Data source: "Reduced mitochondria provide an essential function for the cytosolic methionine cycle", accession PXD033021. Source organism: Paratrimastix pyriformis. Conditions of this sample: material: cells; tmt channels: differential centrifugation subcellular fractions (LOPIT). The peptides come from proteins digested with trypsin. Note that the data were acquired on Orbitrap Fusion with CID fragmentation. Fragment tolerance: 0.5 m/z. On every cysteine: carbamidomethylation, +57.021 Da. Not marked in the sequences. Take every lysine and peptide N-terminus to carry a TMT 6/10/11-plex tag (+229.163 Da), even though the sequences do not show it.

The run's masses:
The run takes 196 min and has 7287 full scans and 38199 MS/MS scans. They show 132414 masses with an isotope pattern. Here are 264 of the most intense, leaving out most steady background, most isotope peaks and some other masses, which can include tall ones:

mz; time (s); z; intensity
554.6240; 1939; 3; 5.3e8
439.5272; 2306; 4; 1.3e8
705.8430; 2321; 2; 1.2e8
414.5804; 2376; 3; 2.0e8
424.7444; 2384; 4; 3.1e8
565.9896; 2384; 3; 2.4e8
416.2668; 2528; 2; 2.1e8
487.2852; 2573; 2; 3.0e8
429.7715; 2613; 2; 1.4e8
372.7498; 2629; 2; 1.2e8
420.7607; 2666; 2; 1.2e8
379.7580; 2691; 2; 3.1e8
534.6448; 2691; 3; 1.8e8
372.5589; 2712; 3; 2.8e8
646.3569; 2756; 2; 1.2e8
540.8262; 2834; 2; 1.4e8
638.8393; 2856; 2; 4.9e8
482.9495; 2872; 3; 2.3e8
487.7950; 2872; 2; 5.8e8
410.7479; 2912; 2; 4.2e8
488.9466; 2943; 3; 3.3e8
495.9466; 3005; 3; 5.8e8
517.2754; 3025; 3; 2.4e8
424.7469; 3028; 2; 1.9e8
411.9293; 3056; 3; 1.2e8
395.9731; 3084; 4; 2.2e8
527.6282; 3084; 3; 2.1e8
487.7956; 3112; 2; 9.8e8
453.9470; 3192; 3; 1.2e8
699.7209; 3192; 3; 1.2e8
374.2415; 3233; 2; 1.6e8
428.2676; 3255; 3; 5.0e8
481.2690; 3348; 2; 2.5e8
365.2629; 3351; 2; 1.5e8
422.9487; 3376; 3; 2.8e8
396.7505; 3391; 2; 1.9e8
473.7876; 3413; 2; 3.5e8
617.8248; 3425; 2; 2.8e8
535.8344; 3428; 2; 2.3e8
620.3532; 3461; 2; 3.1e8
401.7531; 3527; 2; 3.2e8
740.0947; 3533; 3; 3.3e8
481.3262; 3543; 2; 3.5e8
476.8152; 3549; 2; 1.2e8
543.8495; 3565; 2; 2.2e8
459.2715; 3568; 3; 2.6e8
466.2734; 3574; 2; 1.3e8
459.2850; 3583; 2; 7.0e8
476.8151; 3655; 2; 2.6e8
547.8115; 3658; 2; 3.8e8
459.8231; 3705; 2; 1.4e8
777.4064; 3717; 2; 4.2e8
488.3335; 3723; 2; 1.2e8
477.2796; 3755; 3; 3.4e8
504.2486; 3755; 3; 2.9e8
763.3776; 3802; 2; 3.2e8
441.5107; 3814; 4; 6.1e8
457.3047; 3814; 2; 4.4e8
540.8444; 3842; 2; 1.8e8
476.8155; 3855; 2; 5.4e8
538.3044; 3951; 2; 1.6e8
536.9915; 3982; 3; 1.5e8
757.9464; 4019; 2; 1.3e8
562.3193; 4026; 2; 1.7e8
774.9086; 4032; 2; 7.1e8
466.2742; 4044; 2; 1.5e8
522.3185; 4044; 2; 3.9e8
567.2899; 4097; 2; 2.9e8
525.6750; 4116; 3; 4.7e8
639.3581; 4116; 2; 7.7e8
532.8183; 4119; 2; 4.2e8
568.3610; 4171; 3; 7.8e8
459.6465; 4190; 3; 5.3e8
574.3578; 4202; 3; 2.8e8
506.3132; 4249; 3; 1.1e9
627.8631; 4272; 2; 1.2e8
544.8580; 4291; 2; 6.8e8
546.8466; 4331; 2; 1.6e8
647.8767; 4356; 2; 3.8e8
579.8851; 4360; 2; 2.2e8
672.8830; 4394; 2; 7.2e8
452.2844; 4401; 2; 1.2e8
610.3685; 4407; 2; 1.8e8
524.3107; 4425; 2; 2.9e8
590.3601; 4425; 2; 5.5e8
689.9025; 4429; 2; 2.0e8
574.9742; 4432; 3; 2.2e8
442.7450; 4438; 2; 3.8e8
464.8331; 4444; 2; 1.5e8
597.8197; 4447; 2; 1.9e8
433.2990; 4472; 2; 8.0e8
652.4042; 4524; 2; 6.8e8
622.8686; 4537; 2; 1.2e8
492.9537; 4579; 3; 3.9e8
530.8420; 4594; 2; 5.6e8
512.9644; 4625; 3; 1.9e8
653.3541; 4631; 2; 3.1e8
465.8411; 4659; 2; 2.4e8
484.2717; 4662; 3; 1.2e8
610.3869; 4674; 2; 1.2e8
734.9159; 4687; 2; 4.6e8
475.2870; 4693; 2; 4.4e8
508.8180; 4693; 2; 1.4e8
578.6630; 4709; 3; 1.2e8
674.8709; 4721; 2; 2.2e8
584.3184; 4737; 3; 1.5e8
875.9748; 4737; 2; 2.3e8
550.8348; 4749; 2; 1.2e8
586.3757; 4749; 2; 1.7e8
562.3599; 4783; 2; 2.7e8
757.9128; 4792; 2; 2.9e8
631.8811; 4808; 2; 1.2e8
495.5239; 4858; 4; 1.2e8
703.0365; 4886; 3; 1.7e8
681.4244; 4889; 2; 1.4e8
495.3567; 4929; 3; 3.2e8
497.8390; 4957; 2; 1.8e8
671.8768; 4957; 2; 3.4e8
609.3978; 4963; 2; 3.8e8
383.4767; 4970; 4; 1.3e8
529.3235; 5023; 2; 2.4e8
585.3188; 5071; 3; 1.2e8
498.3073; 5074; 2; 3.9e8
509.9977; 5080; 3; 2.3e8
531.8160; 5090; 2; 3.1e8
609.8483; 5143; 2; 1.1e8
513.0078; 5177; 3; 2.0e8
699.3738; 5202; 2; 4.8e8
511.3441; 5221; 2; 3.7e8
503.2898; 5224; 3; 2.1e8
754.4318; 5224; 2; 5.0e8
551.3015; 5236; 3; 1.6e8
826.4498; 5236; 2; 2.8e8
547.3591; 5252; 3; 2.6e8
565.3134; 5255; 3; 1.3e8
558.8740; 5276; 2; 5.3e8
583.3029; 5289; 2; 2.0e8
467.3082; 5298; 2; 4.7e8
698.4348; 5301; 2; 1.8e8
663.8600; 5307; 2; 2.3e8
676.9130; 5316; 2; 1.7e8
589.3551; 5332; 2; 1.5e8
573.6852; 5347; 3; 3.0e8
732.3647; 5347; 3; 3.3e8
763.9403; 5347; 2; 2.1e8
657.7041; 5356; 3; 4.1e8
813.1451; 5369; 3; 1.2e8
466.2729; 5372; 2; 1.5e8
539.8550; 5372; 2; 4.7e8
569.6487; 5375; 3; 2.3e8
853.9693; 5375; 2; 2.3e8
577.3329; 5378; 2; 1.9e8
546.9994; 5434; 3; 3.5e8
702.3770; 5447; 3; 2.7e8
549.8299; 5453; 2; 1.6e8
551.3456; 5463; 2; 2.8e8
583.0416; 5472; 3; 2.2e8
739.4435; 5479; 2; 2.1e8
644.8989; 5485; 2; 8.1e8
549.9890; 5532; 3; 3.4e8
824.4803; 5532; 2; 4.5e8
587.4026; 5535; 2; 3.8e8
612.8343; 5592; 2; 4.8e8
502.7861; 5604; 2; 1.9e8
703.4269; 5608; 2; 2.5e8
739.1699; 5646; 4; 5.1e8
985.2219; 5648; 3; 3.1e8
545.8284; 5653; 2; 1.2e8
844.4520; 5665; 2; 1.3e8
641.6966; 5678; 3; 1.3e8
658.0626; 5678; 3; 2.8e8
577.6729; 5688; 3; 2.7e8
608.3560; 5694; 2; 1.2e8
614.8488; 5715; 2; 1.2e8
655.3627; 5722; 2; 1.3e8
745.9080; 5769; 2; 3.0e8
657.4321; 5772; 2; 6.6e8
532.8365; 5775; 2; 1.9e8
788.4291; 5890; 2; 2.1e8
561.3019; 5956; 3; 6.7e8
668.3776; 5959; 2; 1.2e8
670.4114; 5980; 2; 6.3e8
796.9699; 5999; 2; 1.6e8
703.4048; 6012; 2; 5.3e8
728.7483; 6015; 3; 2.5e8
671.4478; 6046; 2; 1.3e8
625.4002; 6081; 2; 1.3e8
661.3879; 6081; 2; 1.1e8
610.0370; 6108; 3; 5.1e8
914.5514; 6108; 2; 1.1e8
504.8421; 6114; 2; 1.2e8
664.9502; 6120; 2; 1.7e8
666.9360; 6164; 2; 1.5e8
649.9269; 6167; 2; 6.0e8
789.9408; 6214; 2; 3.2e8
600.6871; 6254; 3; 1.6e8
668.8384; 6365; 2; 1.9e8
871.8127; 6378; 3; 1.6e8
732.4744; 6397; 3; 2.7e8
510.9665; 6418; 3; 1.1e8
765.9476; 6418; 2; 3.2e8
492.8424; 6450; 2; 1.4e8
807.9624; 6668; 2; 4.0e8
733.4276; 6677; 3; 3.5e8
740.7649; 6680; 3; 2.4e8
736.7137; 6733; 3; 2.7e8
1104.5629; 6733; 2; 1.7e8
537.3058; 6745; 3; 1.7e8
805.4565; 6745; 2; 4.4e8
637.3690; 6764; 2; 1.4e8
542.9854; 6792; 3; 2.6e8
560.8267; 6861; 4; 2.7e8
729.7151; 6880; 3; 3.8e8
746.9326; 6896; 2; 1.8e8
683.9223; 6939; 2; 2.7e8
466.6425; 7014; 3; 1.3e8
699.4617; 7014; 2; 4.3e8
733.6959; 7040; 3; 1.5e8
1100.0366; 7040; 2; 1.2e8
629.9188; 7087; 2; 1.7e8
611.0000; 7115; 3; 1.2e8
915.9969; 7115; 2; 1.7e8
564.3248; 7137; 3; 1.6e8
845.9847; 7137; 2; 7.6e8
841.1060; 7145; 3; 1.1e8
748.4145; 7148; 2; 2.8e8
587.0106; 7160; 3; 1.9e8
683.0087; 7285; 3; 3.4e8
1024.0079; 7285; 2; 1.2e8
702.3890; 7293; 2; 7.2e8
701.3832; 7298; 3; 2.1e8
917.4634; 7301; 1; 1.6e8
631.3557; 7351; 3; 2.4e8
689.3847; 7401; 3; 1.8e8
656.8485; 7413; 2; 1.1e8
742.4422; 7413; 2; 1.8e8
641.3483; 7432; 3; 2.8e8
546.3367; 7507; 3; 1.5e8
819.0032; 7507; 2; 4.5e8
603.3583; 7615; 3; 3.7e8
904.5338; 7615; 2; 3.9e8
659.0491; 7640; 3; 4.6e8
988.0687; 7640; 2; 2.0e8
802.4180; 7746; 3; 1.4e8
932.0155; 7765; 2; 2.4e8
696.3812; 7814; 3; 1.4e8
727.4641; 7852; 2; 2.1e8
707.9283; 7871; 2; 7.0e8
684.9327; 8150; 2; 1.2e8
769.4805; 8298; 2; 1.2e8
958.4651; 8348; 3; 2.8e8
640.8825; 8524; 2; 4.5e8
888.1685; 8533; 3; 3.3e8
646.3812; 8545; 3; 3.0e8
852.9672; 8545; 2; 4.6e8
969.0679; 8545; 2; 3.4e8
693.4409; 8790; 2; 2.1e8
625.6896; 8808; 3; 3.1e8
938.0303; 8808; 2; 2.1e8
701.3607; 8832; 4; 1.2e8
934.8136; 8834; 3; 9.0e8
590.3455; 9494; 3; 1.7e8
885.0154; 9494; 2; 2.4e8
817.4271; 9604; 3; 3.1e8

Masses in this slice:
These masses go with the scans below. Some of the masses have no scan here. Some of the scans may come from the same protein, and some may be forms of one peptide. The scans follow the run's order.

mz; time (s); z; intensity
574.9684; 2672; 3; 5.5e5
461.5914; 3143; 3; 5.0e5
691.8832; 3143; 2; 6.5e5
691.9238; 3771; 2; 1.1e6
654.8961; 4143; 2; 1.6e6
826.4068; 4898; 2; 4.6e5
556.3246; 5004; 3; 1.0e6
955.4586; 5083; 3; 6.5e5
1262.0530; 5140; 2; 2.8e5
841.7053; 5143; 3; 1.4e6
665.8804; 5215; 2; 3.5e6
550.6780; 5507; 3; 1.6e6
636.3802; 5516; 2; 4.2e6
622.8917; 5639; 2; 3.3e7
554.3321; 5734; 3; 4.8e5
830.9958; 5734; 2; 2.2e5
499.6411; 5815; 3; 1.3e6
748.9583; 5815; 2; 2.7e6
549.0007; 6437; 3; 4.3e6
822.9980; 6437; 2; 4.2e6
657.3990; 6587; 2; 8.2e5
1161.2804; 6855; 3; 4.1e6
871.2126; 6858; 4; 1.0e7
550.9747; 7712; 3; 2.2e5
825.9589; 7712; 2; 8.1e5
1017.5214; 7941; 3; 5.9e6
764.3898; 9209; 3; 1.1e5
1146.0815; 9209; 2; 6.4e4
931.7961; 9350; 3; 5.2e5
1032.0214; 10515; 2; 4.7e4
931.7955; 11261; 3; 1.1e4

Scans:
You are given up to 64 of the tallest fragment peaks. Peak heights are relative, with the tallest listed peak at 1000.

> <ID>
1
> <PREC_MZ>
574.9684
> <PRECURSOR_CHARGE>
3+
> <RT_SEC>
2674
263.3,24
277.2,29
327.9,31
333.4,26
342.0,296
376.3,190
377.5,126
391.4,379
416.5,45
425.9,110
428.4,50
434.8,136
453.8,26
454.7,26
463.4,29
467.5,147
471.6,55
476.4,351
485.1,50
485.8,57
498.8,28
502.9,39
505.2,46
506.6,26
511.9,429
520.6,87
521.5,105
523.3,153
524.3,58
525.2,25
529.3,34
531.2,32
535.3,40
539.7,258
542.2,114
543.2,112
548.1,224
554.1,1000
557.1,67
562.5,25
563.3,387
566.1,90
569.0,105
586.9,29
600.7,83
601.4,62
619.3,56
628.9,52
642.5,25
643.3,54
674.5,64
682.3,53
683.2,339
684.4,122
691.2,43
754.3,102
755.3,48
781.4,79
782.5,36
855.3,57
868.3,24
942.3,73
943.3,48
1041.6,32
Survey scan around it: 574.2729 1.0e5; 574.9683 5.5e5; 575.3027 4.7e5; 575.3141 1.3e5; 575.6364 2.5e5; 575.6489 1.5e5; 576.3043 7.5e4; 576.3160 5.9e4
Identified fragments: 376.3 is y_1 +K; 523.3 is y_2 +M(ox); 683.2 is y_3 +C; 754.3 is y_4 +A; 942.3 is y_6 +ST; 471.6 is y_6^2; 1041.6 is y_7 +V; 521.5 is y_7^2; 682.3 is b_4; 781.4 is b_5 +V; 391.4 is b_5^2; 434.8 is b_6^2 +S; 600.7 is b_9^2 +TAC; 505.2 is y_2-H2O; 535.3 is b_3-H2O; 425.9 is b_6-H2O^2; 476.4 is b_7-H2O^2; 511.9 is b_8-H2O^2; 342.0 is b_4^2 or y_3^2; 569.0 is parent-H2O^3; 524.3 is y_2 13C; 755.3 is y_4 13C; 782.5 is b_5 13C; 943.3 is y_6 13C
Possible identities: {"VSHEVSTACM(ox)K": "99%"}

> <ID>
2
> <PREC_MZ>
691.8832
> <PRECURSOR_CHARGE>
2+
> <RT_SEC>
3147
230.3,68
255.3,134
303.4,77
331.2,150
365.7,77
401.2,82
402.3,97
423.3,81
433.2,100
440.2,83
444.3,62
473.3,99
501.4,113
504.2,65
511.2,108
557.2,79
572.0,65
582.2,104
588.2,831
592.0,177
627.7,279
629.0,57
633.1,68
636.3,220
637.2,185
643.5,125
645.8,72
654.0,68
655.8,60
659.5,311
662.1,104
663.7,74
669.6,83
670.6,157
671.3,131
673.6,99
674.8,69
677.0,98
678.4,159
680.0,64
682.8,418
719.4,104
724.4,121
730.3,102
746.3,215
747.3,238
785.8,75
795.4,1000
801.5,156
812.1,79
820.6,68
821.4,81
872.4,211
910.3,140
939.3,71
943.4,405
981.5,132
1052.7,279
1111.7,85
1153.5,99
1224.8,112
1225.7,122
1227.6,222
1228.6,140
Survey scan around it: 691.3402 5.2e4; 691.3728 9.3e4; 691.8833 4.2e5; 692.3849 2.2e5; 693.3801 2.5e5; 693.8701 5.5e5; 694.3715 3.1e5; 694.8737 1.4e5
Identified fragments: 440.2 is y_4; 511.2 is y_5 +A; 582.2 is y_6 +A; 724.4 is y_8 +AA; 795.4 is y_9 +A; 910.3 is y_10 +D; 981.5 is y_11 +A; 1052.7 is y_12 +A; 331.2 is b_1 +T; 402.3 is b_2 +A; 473.3 is b_3 +A; 588.2 is b_4 +D; 659.5 is b_5 +A; 730.3 is b_6 +A; 801.5 is b_7 +A; 872.4 is b_8 +A; 943.4 is b_9 +A; 1111.7 is b_11 +PA; 423.3 is y_4-NH3; 636.3 is y_7-NH3; 303.4 is a_1; 682.8 is parent-H2O^2
Possible identities: {"TAADAAAAAPAPR": "99%"}

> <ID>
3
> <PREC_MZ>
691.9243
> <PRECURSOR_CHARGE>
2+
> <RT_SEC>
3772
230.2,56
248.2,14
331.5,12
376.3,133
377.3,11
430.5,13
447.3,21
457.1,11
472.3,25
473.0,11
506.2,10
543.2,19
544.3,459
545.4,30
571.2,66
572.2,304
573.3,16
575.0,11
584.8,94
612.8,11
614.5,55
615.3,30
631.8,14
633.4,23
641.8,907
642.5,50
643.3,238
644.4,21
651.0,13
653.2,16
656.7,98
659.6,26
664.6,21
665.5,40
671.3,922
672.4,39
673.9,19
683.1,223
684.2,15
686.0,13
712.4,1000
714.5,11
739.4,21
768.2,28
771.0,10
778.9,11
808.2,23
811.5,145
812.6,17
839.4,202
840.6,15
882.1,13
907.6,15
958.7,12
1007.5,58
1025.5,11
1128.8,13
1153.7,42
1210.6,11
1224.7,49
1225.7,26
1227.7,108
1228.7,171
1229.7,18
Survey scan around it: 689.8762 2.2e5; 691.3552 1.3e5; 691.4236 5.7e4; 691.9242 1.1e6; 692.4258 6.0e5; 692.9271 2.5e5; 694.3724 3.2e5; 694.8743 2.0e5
Identified fragments: nothing assigned
Possible identities: no peptide assigned

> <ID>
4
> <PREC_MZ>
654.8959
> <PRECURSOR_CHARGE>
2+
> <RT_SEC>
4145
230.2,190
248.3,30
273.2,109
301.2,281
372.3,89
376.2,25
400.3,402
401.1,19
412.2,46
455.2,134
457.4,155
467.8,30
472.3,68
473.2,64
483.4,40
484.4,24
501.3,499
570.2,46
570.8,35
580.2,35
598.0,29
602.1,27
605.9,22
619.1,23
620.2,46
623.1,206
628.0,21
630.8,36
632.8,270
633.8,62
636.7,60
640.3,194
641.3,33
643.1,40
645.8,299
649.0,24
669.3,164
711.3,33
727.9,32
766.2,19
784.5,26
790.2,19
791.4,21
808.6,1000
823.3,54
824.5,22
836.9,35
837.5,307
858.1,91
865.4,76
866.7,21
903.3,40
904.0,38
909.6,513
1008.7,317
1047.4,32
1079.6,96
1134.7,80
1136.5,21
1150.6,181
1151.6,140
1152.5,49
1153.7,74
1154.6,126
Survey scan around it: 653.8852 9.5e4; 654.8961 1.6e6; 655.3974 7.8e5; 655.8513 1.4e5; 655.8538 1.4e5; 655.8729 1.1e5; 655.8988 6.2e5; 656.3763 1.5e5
Identified fragments: 472.3 is y_4; 640.3 is y_6 +PA; 808.6 is y_8 +PA; 909.6 is y_9 +T; 1008.7 is y_10 +V; 301.2 is b_1 +A; 400.3 is b_2 +V; 501.3 is b_3 +T; 669.3 is b_5 +PA; 837.5 is b_7 +PA; 1134.7 is b_10 +PLS; 791.4 is y_8-NH3; 483.4 is b_3-H2O; 273.2 is a_1; 372.3 is a_2; 455.2 is y_4-NH3 or y_9^2; 645.8 is parent-H2O^2; 401.1 is b_2 13C; 641.3 is y_6 13C
Possible identities: {"AVTPAPAPLSR": "99%"}

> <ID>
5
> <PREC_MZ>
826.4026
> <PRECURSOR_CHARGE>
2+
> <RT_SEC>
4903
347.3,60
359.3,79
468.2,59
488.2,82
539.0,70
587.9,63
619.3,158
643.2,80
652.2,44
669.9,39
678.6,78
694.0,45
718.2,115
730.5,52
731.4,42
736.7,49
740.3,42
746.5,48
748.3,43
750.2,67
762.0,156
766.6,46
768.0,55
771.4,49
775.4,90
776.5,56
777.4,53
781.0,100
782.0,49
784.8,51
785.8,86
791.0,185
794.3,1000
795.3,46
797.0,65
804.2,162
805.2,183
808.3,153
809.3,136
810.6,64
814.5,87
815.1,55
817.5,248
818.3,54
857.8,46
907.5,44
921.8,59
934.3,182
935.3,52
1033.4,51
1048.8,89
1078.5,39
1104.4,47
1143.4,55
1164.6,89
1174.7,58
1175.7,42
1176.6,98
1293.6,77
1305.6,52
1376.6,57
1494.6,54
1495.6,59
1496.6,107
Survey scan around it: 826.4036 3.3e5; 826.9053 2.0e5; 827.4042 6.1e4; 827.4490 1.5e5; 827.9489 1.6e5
Identified fragments: 347.3 is y_3 +ATR; 934.3 is y_8; 1164.6 is y_10 +MV; 1293.6 is y_11 +E; 359.3 is b_1 +E; 488.2 is b_2 +E; 619.3 is b_3 +M; 718.2 is b_4 +V; 775.4 is b_5 +G; 1176.6 is b_8 +CLQ; 1305.6 is b_9 +E; 1376.6 is b_10 +A; 907.5 is a_6; 817.5 is parent-H2O^2; 776.5 is b_5 13C; 935.3 is y_8 13C
Possible identities: {"EEMVGCLQEATR": "99%"}

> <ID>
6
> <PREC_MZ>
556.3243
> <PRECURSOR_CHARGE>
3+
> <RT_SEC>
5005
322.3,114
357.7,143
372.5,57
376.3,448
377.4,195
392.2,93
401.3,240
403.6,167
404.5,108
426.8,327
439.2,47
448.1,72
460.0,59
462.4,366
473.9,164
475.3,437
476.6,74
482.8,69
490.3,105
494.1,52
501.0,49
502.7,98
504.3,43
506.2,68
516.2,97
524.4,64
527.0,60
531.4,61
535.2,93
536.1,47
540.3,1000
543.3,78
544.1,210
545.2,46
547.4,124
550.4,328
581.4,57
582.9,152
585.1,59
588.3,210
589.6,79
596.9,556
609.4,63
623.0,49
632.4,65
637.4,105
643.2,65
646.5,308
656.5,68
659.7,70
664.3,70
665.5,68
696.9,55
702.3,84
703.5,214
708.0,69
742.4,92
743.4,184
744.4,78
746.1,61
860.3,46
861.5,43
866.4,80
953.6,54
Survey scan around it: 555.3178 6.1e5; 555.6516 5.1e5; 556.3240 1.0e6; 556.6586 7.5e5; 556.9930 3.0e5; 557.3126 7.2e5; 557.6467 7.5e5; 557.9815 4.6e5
Identified fragments: 376.3 is y_1 +K; 475.3 is y_2 +V; 703.5 is y_4 +DL; 866.4 is y_5 +Y; 953.6 is y_6 +S; 581.4 is y_8^2 +HA; 506.2 is b_2 +LY; 322.3 is b_3^2 +H; 357.7 is b_4^2 +A; 401.3 is b_5^2 +S; 482.8 is b_6^2 +Y; 540.3 is b_7^2 +D; 596.9 is b_8^2 +L; 646.5 is b_9^2 +V; 392.2 is b_5-H2O^2; 473.9 is b_6-H2O^2; 637.4 is b_9-H2O^2; 588.3 is y_3 or b_8-H2O^2; 550.4 is parent-H2O^3
Possible identities: {"LYHASYDLVK": "99%"}

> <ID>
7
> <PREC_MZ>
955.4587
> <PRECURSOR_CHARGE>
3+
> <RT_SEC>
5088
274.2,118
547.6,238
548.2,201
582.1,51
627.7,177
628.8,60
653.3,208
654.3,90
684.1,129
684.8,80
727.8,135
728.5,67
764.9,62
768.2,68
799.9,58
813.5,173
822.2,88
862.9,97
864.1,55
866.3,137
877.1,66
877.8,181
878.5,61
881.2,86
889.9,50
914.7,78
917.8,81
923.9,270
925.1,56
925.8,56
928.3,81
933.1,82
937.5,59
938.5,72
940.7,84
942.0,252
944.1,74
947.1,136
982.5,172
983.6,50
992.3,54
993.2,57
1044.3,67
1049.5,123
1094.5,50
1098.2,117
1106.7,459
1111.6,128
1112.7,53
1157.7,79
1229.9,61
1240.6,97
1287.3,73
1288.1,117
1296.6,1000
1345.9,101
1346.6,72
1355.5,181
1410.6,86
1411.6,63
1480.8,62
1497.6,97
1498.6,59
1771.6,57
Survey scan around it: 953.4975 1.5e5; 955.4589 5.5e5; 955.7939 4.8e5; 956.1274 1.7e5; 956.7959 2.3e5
Identified fragments: 274.2 is y_2 +VR; 653.3 is y_5 +TYD; 982.5 is y_8 +TLD; 1111.6 is y_9 +E; 1410.6 is y_12 +GNQ; 1497.6 is y_13 +S; 627.7 is b_6^2; 684.8 is b_7^2 +L; 727.8 is b_8^2 +S; 813.5 is b_10^2 +GN; 877.8 is b_11^2 +Q; 942.0 is b_12^2 +E; 992.3 is b_13^2 +T; 1049.5 is b_14^2 +L; 1106.7 is b_15^2 +D; 1345.9 is b_19^2; 1480.8 is y_13-NH3; 877.1 is y_15-H2O^2; 933.1 is b_12-H2O^2; 1287.3 is b_18-H2O^2; 654.3 is y_5 13C; 983.6 is y_8 13C; 1112.7 is y_9 13C; 1411.6 is y_12 13C; 1498.6 is y_13 13C
Possible identities: {"KMTCDCLSGNQETLDTYDVR": "99%"}

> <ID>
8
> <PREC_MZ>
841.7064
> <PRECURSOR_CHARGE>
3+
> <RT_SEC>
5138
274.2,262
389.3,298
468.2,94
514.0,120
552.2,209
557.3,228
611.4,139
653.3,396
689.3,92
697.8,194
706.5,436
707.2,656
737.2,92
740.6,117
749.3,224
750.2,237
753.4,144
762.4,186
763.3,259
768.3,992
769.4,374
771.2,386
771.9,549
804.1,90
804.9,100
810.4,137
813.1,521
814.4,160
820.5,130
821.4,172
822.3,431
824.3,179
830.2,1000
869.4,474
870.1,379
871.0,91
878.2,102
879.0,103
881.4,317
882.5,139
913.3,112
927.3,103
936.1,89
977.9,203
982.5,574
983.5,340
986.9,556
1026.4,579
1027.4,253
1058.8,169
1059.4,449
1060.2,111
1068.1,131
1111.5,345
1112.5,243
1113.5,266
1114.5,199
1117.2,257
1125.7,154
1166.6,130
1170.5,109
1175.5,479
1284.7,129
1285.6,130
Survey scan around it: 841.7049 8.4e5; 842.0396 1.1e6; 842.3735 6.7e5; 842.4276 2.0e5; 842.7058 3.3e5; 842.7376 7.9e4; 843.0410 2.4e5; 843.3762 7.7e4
Relative to scan 7, this peptide measures about 341.26 Da lighter. The peaks in common include scan 7's y_2, y_5, y_8 and y_9. Moved by the same mass, divided by the ion's charge: that scan's b_11^2 to 707.2 (b_10^2 here), b_12^2 to 771.2 (b_11^2 here), b_15^2 to 936.1 (b_14^2 here), b_19^2 to 1175.5 (b_18^2 here).
Identified fragments: 274.2 is y_2 +VR; 389.3 is y_3 +D; 552.2 is y_4 +Y; 653.3 is y_5 +T; 768.3 is y_6 +D; 881.4 is y_7 +L; 982.5 is y_8 +T; 1111.5 is y_9 +E; 749.3 is y_13^2; 753.4 is b_4; 913.3 is b_5 +C; 1026.4 is b_6 +L; 1113.5 is b_7 +S; 1170.5 is b_8 +G; 707.2 is b_10^2 +NQ; 771.2 is b_11^2 +E; 936.1 is b_14^2 +TLD; 1068.1 is b_16^2 +TY; 1125.7 is b_17^2 +D; 1175.5 is b_18^2 +V; 611.4 is y_10-H2O^2; 762.4 is b_11-H2O^2; 813.1 is b_12-H2O^2; 869.4 is b_13-H2O^2; 769.4 is y_6 13C; 882.5 is y_7 13C; 983.5 is y_8 13C; 1027.4 is b_6 13C; 1112.5 is y_9 13C; 1114.5 is b_7 13C
Possible identities: {"M(ox)TCDCLSGNQETLDTYDVR": "99%"}

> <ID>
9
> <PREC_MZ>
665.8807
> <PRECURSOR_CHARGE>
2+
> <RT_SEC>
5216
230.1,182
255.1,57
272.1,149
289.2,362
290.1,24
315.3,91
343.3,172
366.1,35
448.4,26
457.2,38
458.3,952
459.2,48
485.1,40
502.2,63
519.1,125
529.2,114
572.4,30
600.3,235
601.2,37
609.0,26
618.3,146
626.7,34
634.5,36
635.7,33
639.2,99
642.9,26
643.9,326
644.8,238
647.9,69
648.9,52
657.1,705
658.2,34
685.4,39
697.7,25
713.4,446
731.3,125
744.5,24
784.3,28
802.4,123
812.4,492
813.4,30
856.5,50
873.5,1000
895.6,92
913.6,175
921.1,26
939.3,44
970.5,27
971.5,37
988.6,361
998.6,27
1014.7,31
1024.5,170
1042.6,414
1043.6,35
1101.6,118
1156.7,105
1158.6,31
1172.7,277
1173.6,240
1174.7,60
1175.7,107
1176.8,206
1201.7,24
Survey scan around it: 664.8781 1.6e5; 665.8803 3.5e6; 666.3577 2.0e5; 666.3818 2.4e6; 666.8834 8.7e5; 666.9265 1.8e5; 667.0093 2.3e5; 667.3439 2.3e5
Identified fragments: 289.2 is y_2 +NR; 519.1 is y_4 +TE; 618.3 is y_5 +V; 731.3 is y_6 +L; 366.1 is y_6^2; 802.4 is y_7 +A; 873.5 is y_8 +A; 988.6 is y_9 +D; 343.3 is b_1 +L; 458.3 is b_2 +D; 529.2 is b_3 +A; 600.3 is b_4 +A; 713.4 is b_5 +L; 812.4 is b_6 +V; 913.6 is b_7 +T; 1042.6 is b_8 +E; 1156.7 is b_9 +N; 272.1 is y_2-NH3; 502.2 is y_4-NH3; 856.5 is y_8-NH3; 970.5 is y_9-H2O; 971.5 is y_9-NH3; 895.6 is b_7-H2O; 1024.5 is b_8-H2O; 315.3 is a_1; 572.4 is a_4; 685.4 is a_5; 657.1 is parent-H2O^2; 459.2 is b_2 13C; 813.4 is b_6 13C; 1043.6 is b_8 13C
Possible identities: {"LDAALVTENR": "99%"}

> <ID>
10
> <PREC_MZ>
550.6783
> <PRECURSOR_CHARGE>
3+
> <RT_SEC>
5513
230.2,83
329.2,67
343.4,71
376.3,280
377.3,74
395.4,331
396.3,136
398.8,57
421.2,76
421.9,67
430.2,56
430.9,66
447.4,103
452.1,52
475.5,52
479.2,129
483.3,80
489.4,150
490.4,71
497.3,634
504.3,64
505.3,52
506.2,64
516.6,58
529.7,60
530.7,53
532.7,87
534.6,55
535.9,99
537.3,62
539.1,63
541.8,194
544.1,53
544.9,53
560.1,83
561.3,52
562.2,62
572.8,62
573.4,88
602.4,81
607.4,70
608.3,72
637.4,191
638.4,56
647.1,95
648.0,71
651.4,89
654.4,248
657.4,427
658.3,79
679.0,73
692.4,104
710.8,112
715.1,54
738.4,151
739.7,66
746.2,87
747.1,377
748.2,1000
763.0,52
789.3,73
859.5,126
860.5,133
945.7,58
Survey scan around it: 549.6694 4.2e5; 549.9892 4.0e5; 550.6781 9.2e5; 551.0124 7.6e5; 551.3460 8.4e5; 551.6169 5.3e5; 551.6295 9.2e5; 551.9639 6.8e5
Identified fragments: 376.3 is y_1 +K; 489.4 is y_2 +L; 657.4 is y_4 +PA; 654.4 is y_9^2; 343.4 is b_1 +I; 506.2 is b_2 +Y; 607.4 is b_3 +T; 738.4 is b_4 +M; 497.3 is b_6^2 +VR; 377.3 is y_1 13C; 658.3 is y_4 13C
Possible identities: {"IYTMVRPALK": "95%"}

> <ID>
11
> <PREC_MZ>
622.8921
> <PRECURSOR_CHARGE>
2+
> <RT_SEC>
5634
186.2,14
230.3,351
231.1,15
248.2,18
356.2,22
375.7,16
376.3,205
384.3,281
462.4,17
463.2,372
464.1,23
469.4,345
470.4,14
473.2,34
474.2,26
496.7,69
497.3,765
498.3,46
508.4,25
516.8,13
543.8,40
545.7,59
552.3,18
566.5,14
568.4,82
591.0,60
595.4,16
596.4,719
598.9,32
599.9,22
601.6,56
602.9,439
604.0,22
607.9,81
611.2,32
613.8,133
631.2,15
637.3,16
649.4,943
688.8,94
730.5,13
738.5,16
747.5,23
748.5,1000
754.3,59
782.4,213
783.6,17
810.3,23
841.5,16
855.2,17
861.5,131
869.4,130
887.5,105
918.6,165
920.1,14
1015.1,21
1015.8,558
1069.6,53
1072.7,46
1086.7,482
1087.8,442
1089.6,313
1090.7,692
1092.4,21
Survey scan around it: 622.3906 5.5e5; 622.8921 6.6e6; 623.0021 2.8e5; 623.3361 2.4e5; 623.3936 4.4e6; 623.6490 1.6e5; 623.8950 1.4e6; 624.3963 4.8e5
Identified fragments: 376.3 is y_1 +K; 463.2 is y_2 +S; 649.4 is y_3 +W; 748.5 is y_4 +V; 861.5 is y_5 +I; 918.6 is y_6 +G; 384.3 is b_2 +PG; 497.3 is b_3 +I; 596.4 is b_4 +V; 782.4 is b_5 +W; 869.4 is b_6 +S; 356.2 is a_2; 469.4 is a_3; 568.4 is a_4; 613.8 is parent-H2O^2; 464.1 is y_2 13C; 498.3 is b_3 13C; 783.6 is b_5 13C
Possible identities: {"PGIVWSK": "99%"}

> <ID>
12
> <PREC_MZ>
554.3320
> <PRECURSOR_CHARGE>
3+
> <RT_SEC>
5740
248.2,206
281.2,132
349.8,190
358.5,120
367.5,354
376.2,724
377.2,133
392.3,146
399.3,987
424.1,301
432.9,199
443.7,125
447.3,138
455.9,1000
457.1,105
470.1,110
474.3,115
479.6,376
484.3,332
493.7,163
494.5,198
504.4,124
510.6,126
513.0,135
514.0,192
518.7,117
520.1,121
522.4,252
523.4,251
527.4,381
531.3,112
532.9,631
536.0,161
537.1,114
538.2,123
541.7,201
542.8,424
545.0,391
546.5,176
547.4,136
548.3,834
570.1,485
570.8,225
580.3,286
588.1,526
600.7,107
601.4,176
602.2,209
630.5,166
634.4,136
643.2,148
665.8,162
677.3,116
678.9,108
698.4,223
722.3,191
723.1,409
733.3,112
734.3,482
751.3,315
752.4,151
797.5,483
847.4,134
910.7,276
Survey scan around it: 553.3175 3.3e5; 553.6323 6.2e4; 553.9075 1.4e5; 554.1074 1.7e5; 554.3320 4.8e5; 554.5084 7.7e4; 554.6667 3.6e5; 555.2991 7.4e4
Identified fragments: 376.2 is y_1 +K; 580.3 is y_3 +GM(ox); 751.3 is y_5 +GN; 432.9 is y_6^2 +L; 546.5 is y_8^2 +QV; 698.4 is b_4; 797.5 is b_5 +V; 399.3 is b_5^2; 910.7 is b_6 +L; 455.9 is b_6^2; 484.3 is b_7^2 +G; 541.7 is b_8^2 +N; 570.1 is b_9^2 +G; 377.2 is y_1 13C; 752.4 is y_5 13C
Possible identities: {"LVQQVLGNGM(ox)K": "99%"}

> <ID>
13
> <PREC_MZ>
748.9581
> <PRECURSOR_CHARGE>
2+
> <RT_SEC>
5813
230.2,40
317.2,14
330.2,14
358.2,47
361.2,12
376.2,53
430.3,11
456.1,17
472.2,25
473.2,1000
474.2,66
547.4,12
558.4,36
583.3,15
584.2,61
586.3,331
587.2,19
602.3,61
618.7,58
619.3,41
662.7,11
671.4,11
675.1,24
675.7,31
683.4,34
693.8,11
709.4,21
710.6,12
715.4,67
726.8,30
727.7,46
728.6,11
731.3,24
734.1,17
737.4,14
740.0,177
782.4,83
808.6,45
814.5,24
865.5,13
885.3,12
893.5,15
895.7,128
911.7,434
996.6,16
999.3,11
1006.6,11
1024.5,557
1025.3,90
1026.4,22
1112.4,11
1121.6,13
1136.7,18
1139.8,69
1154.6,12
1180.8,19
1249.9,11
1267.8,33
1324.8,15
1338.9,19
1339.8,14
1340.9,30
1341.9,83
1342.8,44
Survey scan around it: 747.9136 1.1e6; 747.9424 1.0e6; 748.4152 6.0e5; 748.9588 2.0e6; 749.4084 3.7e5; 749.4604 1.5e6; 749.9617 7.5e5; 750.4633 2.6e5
Identified fragments: 376.2 is y_1 +K; 602.3 is y_3 +EP; 715.4 is y_4 +L; 814.5 is y_5 +V; 911.7 is y_6 +P; 586.3 is b_3 +QDL; 683.4 is b_4 +P; 782.4 is b_5 +V; 895.7 is b_6 +L; 558.4 is a_3; 473.2 is y_2 or b_2; 1024.5 is y_7 or b_7; 740.0 is parent-H2O^2; 587.2 is b_3 13C
Possible identities: {"QDLPVLEPK": "99%"}

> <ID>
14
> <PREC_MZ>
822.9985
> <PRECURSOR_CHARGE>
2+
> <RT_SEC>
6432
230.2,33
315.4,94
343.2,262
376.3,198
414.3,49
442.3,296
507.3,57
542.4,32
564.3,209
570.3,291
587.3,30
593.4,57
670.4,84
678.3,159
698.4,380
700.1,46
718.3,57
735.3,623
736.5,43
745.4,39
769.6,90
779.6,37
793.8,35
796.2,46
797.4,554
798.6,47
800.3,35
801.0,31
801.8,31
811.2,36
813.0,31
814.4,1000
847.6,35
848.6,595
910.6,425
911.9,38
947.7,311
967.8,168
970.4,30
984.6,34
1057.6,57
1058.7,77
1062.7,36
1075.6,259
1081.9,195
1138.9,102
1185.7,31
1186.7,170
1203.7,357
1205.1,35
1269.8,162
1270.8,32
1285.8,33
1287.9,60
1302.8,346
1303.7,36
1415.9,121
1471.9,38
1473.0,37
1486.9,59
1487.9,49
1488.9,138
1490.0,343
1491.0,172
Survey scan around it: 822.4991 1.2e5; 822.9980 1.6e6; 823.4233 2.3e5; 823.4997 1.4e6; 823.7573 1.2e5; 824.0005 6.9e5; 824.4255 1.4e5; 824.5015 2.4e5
Against scan 12, this peptide measures about 15.99 Da lighter. The peaks in common include scan 12's b_4, b_5, b_6 and y_1. Moved by the same mass: scan 12's y_3 to 564.3, y_5 to 735.3.
Identified fragments: 376.3 is y_1 +K; 507.3 is y_2 +M; 564.3 is y_3 +G; 678.3 is y_4 +N; 735.3 is y_5 +G; 848.6 is y_6 +L; 947.7 is y_7 +V; 1075.6 is y_8 +Q; 1203.7 is y_9 +Q; 1302.8 is y_10 +V; 343.2 is b_1 +L; 442.3 is b_2 +V; 570.3 is b_3 +Q; 698.4 is b_4 +Q; 797.4 is b_5 +V; 910.6 is b_6 +L; 967.8 is b_7 +G; 1081.9 is b_8 +N; 1138.9 is b_9 +G; 1269.8 is b_10 +M; 718.3 is y_5-NH3; 1057.6 is y_8-H2O; 1058.7 is y_8-NH3; 1185.7 is y_9-H2O; 1186.7 is y_9-NH3; 1285.8 is y_10-NH3; 779.6 is b_5-H2O; 315.4 is a_1; 414.3 is a_2; 542.4 is a_3; 670.4 is a_4; 769.6 is a_5; 814.4 is parent-H2O^2; 798.6 is b_5 13C; 1270.8 is b_10 13C; 1303.7 is y_10 13C
Possible identities: {"LVQQVLGNGMK": "99%"}

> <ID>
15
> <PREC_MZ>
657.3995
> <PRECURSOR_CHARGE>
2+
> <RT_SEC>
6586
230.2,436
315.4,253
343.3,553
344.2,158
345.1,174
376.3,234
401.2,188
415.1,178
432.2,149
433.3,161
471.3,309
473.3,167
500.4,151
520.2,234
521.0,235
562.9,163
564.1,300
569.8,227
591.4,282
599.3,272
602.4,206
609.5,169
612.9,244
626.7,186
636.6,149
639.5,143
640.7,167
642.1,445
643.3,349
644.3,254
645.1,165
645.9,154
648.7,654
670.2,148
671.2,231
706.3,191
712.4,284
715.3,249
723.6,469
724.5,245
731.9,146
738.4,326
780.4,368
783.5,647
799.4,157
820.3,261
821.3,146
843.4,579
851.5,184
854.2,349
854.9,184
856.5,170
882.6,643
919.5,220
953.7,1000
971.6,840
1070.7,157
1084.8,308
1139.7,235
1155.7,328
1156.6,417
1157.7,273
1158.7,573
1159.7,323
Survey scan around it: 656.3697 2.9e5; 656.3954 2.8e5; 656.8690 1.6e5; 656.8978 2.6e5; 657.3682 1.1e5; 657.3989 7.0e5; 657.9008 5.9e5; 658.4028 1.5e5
Identified fragments: 432.2 is y_3 +AWR; 602.4 is y_5 +AV; 715.3 is y_6 +L; 843.4 is y_8 +GA; 971.6 is y_9 +Q; 343.3 is b_1 +L; 471.3 is b_2 +Q; 599.3 is b_4 +GA; 712.4 is b_5 +L; 783.5 is b_6 +A; 882.6 is b_7 +V; 953.7 is b_8 +A; 1139.7 is b_9 +W; 315.4 is a_1; 500.4 is a_3; 648.7 is parent-H2O^2
Possible identities: {"LQGALAVAWR": "99%"}

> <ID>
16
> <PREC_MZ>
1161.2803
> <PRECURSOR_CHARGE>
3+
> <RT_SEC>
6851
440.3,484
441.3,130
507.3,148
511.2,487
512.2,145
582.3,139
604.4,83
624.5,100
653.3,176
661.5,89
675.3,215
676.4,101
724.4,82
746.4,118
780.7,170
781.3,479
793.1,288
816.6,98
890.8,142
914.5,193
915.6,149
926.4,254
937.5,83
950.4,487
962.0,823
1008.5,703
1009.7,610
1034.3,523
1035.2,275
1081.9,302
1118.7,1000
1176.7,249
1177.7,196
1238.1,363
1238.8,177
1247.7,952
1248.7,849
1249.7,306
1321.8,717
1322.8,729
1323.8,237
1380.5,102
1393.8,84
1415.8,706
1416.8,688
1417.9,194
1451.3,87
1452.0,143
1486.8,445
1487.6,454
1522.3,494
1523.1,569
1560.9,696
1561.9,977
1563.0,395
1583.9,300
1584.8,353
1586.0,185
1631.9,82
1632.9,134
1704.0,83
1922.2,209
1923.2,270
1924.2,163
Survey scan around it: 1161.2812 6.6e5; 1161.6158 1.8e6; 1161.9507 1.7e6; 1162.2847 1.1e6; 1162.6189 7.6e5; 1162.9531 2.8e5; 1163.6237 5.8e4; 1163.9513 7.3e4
Against scan 2, this peptide measures about 2099.07 Da heavier. The peaks in common include scan 2's y_4, y_5, y_6 and y_8.
Identified fragments: 440.3 is y_4; 511.2 is y_5 +A; 582.3 is y_6 +A; 653.3 is y_7 +A; 724.4 is y_8 +A; 1321.8 is y_15; 661.5 is y_15^2; 1560.9 is y_18 +PAA; 781.3 is y_18^2; 1631.9 is y_19 +A; 816.6 is y_19^2; 950.4 is y_22^2 +PVA; 1034.3 is y_24^2 +PA; 1238.1 is y_29^2; 937.5 is b_7; 1008.5 is b_8 +A; 1176.7 is b_10 +PA; 1247.7 is b_11 +A; 624.5 is b_11^2; 1415.8 is b_13 +PA; 1583.9 is b_15 +PA; 926.4 is b_18^2 +PVA; 1922.2 is b_19 +A; 962.0 is b_19^2; 1393.8 is y_33-H2O^2; 441.3 is y_4 13C; 512.2 is y_5 13C; 1177.7 is b_10 13C; 1248.7 is b_11 13C; 1322.8 is y_15 13C; 1416.8 is b_13 13C; 1584.8 is b_15 13C; 1923.2 is b_19 13C
Possible identities: {"YAITDGSAPAAPAPAPVAAPAAPATAADAAAAAPAPR": "90%"}

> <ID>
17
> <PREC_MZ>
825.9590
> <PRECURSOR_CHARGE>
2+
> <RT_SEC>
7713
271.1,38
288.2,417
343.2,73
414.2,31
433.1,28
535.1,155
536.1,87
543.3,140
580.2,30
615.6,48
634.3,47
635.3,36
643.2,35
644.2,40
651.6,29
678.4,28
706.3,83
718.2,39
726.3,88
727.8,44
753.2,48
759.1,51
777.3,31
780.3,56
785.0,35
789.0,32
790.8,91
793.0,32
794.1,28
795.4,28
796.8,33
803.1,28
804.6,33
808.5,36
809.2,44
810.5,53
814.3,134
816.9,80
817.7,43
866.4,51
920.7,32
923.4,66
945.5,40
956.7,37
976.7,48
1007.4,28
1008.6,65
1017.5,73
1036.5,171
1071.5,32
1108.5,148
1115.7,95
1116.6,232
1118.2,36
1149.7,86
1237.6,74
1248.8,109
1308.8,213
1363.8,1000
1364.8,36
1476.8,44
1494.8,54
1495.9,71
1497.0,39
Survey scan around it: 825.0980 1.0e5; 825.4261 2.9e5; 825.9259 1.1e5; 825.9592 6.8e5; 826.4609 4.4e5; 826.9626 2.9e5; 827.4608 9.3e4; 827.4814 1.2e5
Identified fragments: 288.2 is y_2 +LR; 945.5 is y_8; 1108.5 is y_9 +Y; 1237.6 is y_10 +E; 1308.8 is y_11 +A; 343.2 is b_1 +I; 414.2 is b_2 +A; 543.3 is b_3 +E; 706.3 is b_4 +Y; 866.4 is b_5 +C; 923.4 is b_6 +G; 1036.5 is b_7 +I; 1149.7 is b_8 +L; 1248.8 is b_9 +V; 1363.8 is b_10 +D; 1476.8 is b_11 +L; 678.4 is a_4; 1008.6 is a_7; 1364.8 is b_10 13C
Possible identities: {"IAEYCGILVDLR": "99%"}

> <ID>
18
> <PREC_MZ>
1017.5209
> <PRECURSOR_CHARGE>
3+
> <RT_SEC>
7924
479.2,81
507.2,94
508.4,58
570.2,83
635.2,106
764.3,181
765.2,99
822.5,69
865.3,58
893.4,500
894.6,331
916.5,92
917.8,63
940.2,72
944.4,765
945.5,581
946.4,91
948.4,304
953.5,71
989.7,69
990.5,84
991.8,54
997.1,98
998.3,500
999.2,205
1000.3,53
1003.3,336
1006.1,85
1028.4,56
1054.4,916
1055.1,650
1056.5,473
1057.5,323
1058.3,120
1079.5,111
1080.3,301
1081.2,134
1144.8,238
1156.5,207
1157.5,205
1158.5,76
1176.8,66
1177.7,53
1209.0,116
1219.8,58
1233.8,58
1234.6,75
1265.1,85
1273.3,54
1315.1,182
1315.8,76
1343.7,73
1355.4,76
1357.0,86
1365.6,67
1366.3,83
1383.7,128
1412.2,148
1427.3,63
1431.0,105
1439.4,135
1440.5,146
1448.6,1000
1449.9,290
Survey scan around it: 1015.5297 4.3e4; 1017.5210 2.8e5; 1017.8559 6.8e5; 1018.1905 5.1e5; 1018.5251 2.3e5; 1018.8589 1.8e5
Identified fragments: 944.4 is y_8; 1156.5 is y_10 +PD; 998.3 is y_17^2; 1079.5 is y_18^2 +Y; 1209.0 is y_20^2 +EE; 507.2 is b_3 +GGY; 635.2 is b_4 +Q; 764.3 is b_5 +E; 893.4 is b_6 +E; 1056.5 is b_7 +Y; 948.4 is b_14^2; 1054.4 is b_16^2 +PD; 1176.8 is b_19^2 +GST; 1315.1 is b_21^2 +LY; 1365.6 is b_22^2 +T; 479.2 is a_3; 765.2 is b_5 13C; 894.6 is b_6 13C; 945.5 is y_8 13C; 1057.5 is b_7 13C
Possible identities: {"GGYQEEYPPLYVLRPDGSTLYTFR": "90%"}

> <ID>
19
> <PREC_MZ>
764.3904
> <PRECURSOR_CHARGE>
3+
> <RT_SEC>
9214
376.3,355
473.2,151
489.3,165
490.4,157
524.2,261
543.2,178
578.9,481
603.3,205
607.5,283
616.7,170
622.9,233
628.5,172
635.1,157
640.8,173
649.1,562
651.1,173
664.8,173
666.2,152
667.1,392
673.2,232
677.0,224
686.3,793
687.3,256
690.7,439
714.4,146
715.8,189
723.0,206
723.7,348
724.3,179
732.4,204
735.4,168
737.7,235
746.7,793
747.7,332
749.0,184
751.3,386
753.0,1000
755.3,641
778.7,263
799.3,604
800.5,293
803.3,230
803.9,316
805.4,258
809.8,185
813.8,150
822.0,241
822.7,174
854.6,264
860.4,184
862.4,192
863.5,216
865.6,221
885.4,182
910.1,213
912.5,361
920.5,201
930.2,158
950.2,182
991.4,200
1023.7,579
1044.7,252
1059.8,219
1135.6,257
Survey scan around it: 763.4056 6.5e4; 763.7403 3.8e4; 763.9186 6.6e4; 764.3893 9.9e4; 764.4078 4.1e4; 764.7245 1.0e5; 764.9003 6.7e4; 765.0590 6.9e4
Identified fragments: 686.3 is y_5; 799.3 is y_6 +L; 912.5 is y_7 +L; 578.9 is y_9^2 +PF; 607.5 is y_10^2 +G; 651.1 is y_11^2 +S; 543.2 is b_3 +VVD; 805.4 is b_5 +FN(deam); 920.5 is b_6 +D; 991.4 is b_7 +A; 1135.6 is b_9 +SG; 690.7 is b_11^2 +PF; 746.7 is b_12^2 +L; 1023.7 is b_16^2; 687.3 is y_5 13C
Possible identities: {"VVDFN(deam)DASGPFLLYNYAR": "95%"}

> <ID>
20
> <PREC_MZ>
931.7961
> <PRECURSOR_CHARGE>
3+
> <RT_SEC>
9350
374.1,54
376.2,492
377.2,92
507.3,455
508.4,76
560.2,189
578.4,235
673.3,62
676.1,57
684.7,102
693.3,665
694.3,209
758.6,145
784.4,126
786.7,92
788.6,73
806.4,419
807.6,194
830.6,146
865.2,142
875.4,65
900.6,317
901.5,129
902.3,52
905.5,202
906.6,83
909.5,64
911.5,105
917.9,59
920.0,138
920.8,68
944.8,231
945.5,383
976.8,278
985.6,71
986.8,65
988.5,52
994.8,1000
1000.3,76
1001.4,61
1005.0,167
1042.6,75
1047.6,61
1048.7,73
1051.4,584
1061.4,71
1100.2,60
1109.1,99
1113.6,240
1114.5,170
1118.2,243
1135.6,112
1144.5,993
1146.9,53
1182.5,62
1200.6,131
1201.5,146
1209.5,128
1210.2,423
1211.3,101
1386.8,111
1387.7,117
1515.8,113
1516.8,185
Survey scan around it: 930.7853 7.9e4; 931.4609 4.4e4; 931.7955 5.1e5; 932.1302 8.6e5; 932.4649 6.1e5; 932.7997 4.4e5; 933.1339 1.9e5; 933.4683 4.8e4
Identified fragments: 376.2 is y_1 +K; 507.3 is y_2 +M; 578.4 is y_3 +A; 693.3 is y_4 +D; 806.4 is y_5 +L; 905.5 is y_6 +V; 1047.6 is y_8 +AA; 784.4 is b_4; 1000.3 is b_6 +SE; 1113.6 is b_7 +L; 1386.8 is b_9 +SW; 1515.8 is b_10 +E; 758.6 is b_10^2; 786.7 is b_11^2 +G; 830.6 is b_12^2 +S; 909.5 is b_14^2 +SA; 944.8 is b_15^2 +A; 994.8 is b_16^2 +V; 1051.4 is b_17^2 +L; 1182.5 is b_8-H2O; 865.2 is b_13-H2O^2; 900.6 is b_14-H2O^2; 985.6 is b_16-H2O^2; 1200.6 is b_8 or b_20-H2O^2; 1209.5 is b_20^2 or y_20^2; 508.4 is y_2 13C; 694.3 is y_4 13C; 807.6 is y_5 13C; 906.6 is y_6 13C; 1001.4 is b_6 13C; 1114.5 is b_7 13C; 1387.7 is b_9 13C
Possible identities: {"FDYESELSWEGSSAAVLDAMK": "99%"}

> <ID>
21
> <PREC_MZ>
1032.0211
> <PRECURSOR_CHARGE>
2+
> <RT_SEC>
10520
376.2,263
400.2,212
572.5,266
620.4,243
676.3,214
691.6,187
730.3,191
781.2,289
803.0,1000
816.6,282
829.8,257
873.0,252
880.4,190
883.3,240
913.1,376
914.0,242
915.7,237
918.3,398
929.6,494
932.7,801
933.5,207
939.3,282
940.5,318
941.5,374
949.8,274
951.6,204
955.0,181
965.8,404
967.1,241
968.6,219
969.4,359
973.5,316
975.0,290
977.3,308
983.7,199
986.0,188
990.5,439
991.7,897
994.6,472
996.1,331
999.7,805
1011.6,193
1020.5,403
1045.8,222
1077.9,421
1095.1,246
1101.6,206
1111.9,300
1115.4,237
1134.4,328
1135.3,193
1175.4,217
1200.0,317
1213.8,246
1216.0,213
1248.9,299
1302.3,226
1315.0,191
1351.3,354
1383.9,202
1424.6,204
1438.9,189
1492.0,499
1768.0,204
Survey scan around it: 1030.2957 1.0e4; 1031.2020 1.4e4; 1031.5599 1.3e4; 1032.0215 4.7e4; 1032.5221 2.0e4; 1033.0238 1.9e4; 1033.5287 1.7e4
Identified fragments: 572.5 is y_4; 929.6 is y_7 +PFL; 990.5 is b_7; 1077.9 is b_8 +S; 1492.0 is b_12; 1768.0 is b_14 +LY; 973.5 is b_7-NH3; 1213.8 is b_10-H2O
Possible identities: {"VVDFNDASGPFLLYNY": "65%", "none of these": "35%"}

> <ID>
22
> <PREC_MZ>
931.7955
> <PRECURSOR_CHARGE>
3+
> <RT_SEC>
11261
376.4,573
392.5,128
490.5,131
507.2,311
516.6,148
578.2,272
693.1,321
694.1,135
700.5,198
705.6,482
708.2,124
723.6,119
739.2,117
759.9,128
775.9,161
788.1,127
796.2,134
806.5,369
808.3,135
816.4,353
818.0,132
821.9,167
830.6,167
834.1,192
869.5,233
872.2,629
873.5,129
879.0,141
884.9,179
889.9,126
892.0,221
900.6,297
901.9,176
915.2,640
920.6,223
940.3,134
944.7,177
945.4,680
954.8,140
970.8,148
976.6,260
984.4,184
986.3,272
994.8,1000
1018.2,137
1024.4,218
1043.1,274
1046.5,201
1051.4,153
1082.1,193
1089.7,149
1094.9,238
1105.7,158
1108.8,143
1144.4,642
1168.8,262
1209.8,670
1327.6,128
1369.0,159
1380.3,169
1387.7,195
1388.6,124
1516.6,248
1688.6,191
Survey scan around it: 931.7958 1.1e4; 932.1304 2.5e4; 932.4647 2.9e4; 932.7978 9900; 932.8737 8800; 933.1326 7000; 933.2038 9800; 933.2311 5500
Same precursor as scan 20, but 32 min later. Shared peaks include scan 20's b_12^2, b_16^2, b_17^2, y_1, y_2, y_3, y_4 and y_5.
Identified fragments: 376.4 is y_1 +K; 507.2 is y_2 +M; 578.2 is y_3 +A; 693.1 is y_4 +D; 806.5 is y_5 +L; 976.6 is y_7 +AV; 830.6 is b_12^2; 994.8 is b_16^2; 1051.4 is b_17^2 +L; 1108.8 is b_18^2 +D; 1144.4 is b_19^2 +A; 1209.8 is b_20^2 +M; 900.6 is b_14-H2O^2; 694.1 is y_4 13C
Possible identities: {"FDYESELSWEGSSAAVLDAMK": "90%"}

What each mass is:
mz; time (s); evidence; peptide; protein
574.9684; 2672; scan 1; VSHEVSTACM(ox)K; arginine--tRNA ligase (A0ABQ8UKX4)
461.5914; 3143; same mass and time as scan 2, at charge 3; TAADAAAAAPAPR; arginine--tRNA ligase (A0ABQ8UKX4)
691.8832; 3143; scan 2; TAADAAAAAPAPR; arginine--tRNA ligase (A0ABQ8UKX4)
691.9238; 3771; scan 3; unlabelled; -
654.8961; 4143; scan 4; AVTPAPAPLSR; Riboflavin transporter 2 (A0ABQ8US73)
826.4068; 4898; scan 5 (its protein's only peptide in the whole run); EEMVGCLQEATR; OTU domain-containing protein (A0ABQ8ULB9) (rests on one peptide)
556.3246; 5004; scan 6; LYHASYDLVK; arginine--tRNA ligase (A0ABQ8UKX4)
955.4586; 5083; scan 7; KMTCDCLSGNQETLDTYDVR; arginine--tRNA ligase (A0ABQ8UKX4)
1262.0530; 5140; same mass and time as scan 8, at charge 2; M(ox)TCDCLSGNQETLDTYDVR; arginine--tRNA ligase (A0ABQ8UKX4)
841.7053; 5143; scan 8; M(ox)TCDCLSGNQETLDTYDVR; arginine--tRNA ligase (A0ABQ8UKX4)
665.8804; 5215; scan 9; LDAALVTENR; Riboflavin transporter 2 (A0ABQ8US73)
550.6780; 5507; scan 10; IYTMVRPALK; arginine--tRNA ligase (A0ABQ8UKX4)
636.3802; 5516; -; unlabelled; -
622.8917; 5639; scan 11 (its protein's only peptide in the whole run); PGIVWSK; Uncharacterized protein (A0ABQ8UAC9) (rests on one peptide)
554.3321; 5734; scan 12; LVQQVLGNGM(ox)K; arginine--tRNA ligase (A0ABQ8UKX4)
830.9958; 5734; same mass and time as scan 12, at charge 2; LVQQVLGNGM(ox)K; arginine--tRNA ligase (A0ABQ8UKX4)
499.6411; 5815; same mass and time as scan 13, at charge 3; QDLPVLEPK; arginine--tRNA ligase (A0ABQ8UKX4)
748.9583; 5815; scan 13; QDLPVLEPK; arginine--tRNA ligase (A0ABQ8UKX4)
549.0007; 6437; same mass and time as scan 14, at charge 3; LVQQVLGNGMK; arginine--tRNA ligase (A0ABQ8UKX4)
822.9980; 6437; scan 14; LVQQVLGNGMK; arginine--tRNA ligase (A0ABQ8UKX4)
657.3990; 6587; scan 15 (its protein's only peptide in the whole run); LQGALAVAWR; Uncharacterized protein (A0ABQ8UTD4) (rests on one peptide)
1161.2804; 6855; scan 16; YAITDGSAPAAPAPAPVAAPAAPATAADAAAAAPAPR; arginine--tRNA ligase (A0ABQ8UKX4)
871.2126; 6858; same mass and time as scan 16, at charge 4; YAITDGSAPAAPAPAPVAAPAAPATAADAAAAAPAPR; arginine--tRNA ligase (A0ABQ8UKX4)
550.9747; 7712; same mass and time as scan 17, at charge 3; IAEYCGILVDLR; arginine--tRNA ligase (A0ABQ8UKX4)
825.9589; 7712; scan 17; IAEYCGILVDLR; arginine--tRNA ligase (A0ABQ8UKX4)
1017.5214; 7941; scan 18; GGYQEEYPPLYVLRPDGSTLYTFR; arginine--tRNA ligase (A0ABQ8UKX4)
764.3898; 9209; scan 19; VVDFN(deam)DASGPFLLYNYAR; arginine--tRNA ligase (A0ABQ8UKX4)
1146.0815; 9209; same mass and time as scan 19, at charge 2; VVDFN(deam)DASGPFLLYNYAR; arginine--tRNA ligase (A0ABQ8UKX4)
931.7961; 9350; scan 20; FDYESELSWEGSSAAVLDAMK; arginine--tRNA ligase (A0ABQ8UKX4)
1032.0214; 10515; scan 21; VVDFNDASGPFLLYNY (uncertain); arginine--tRNA ligase (A0ABQ8UKX4), if the peptide is right
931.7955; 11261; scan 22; FDYESELSWEGSSAAVLDAMK; arginine--tRNA ligase (A0ABQ8UKX4)

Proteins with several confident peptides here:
- Scans 1, 2, 6, 7, 8, 10, 12, 13, 14, 16, 17, 18, 19, 20 and 22: 13 peptides of arginine--tRNA ligase (PAPYR_3916, A0ABQ8UKX4). These scans cover residues 22-30, 187-196, 254-265, 308-327, 331-351, 389-412, 457-466, 501-537, 548-558, 577-594 and 709-719 of its 729 residues. Scan 21 may belong here too.
- Scans 4 and 9: 2 peptides of Riboflavin transporter 2 (PAPYR_1688, A0ABQ8US73). These scans cover residues 309-319 and 449-458 of its 492 residues.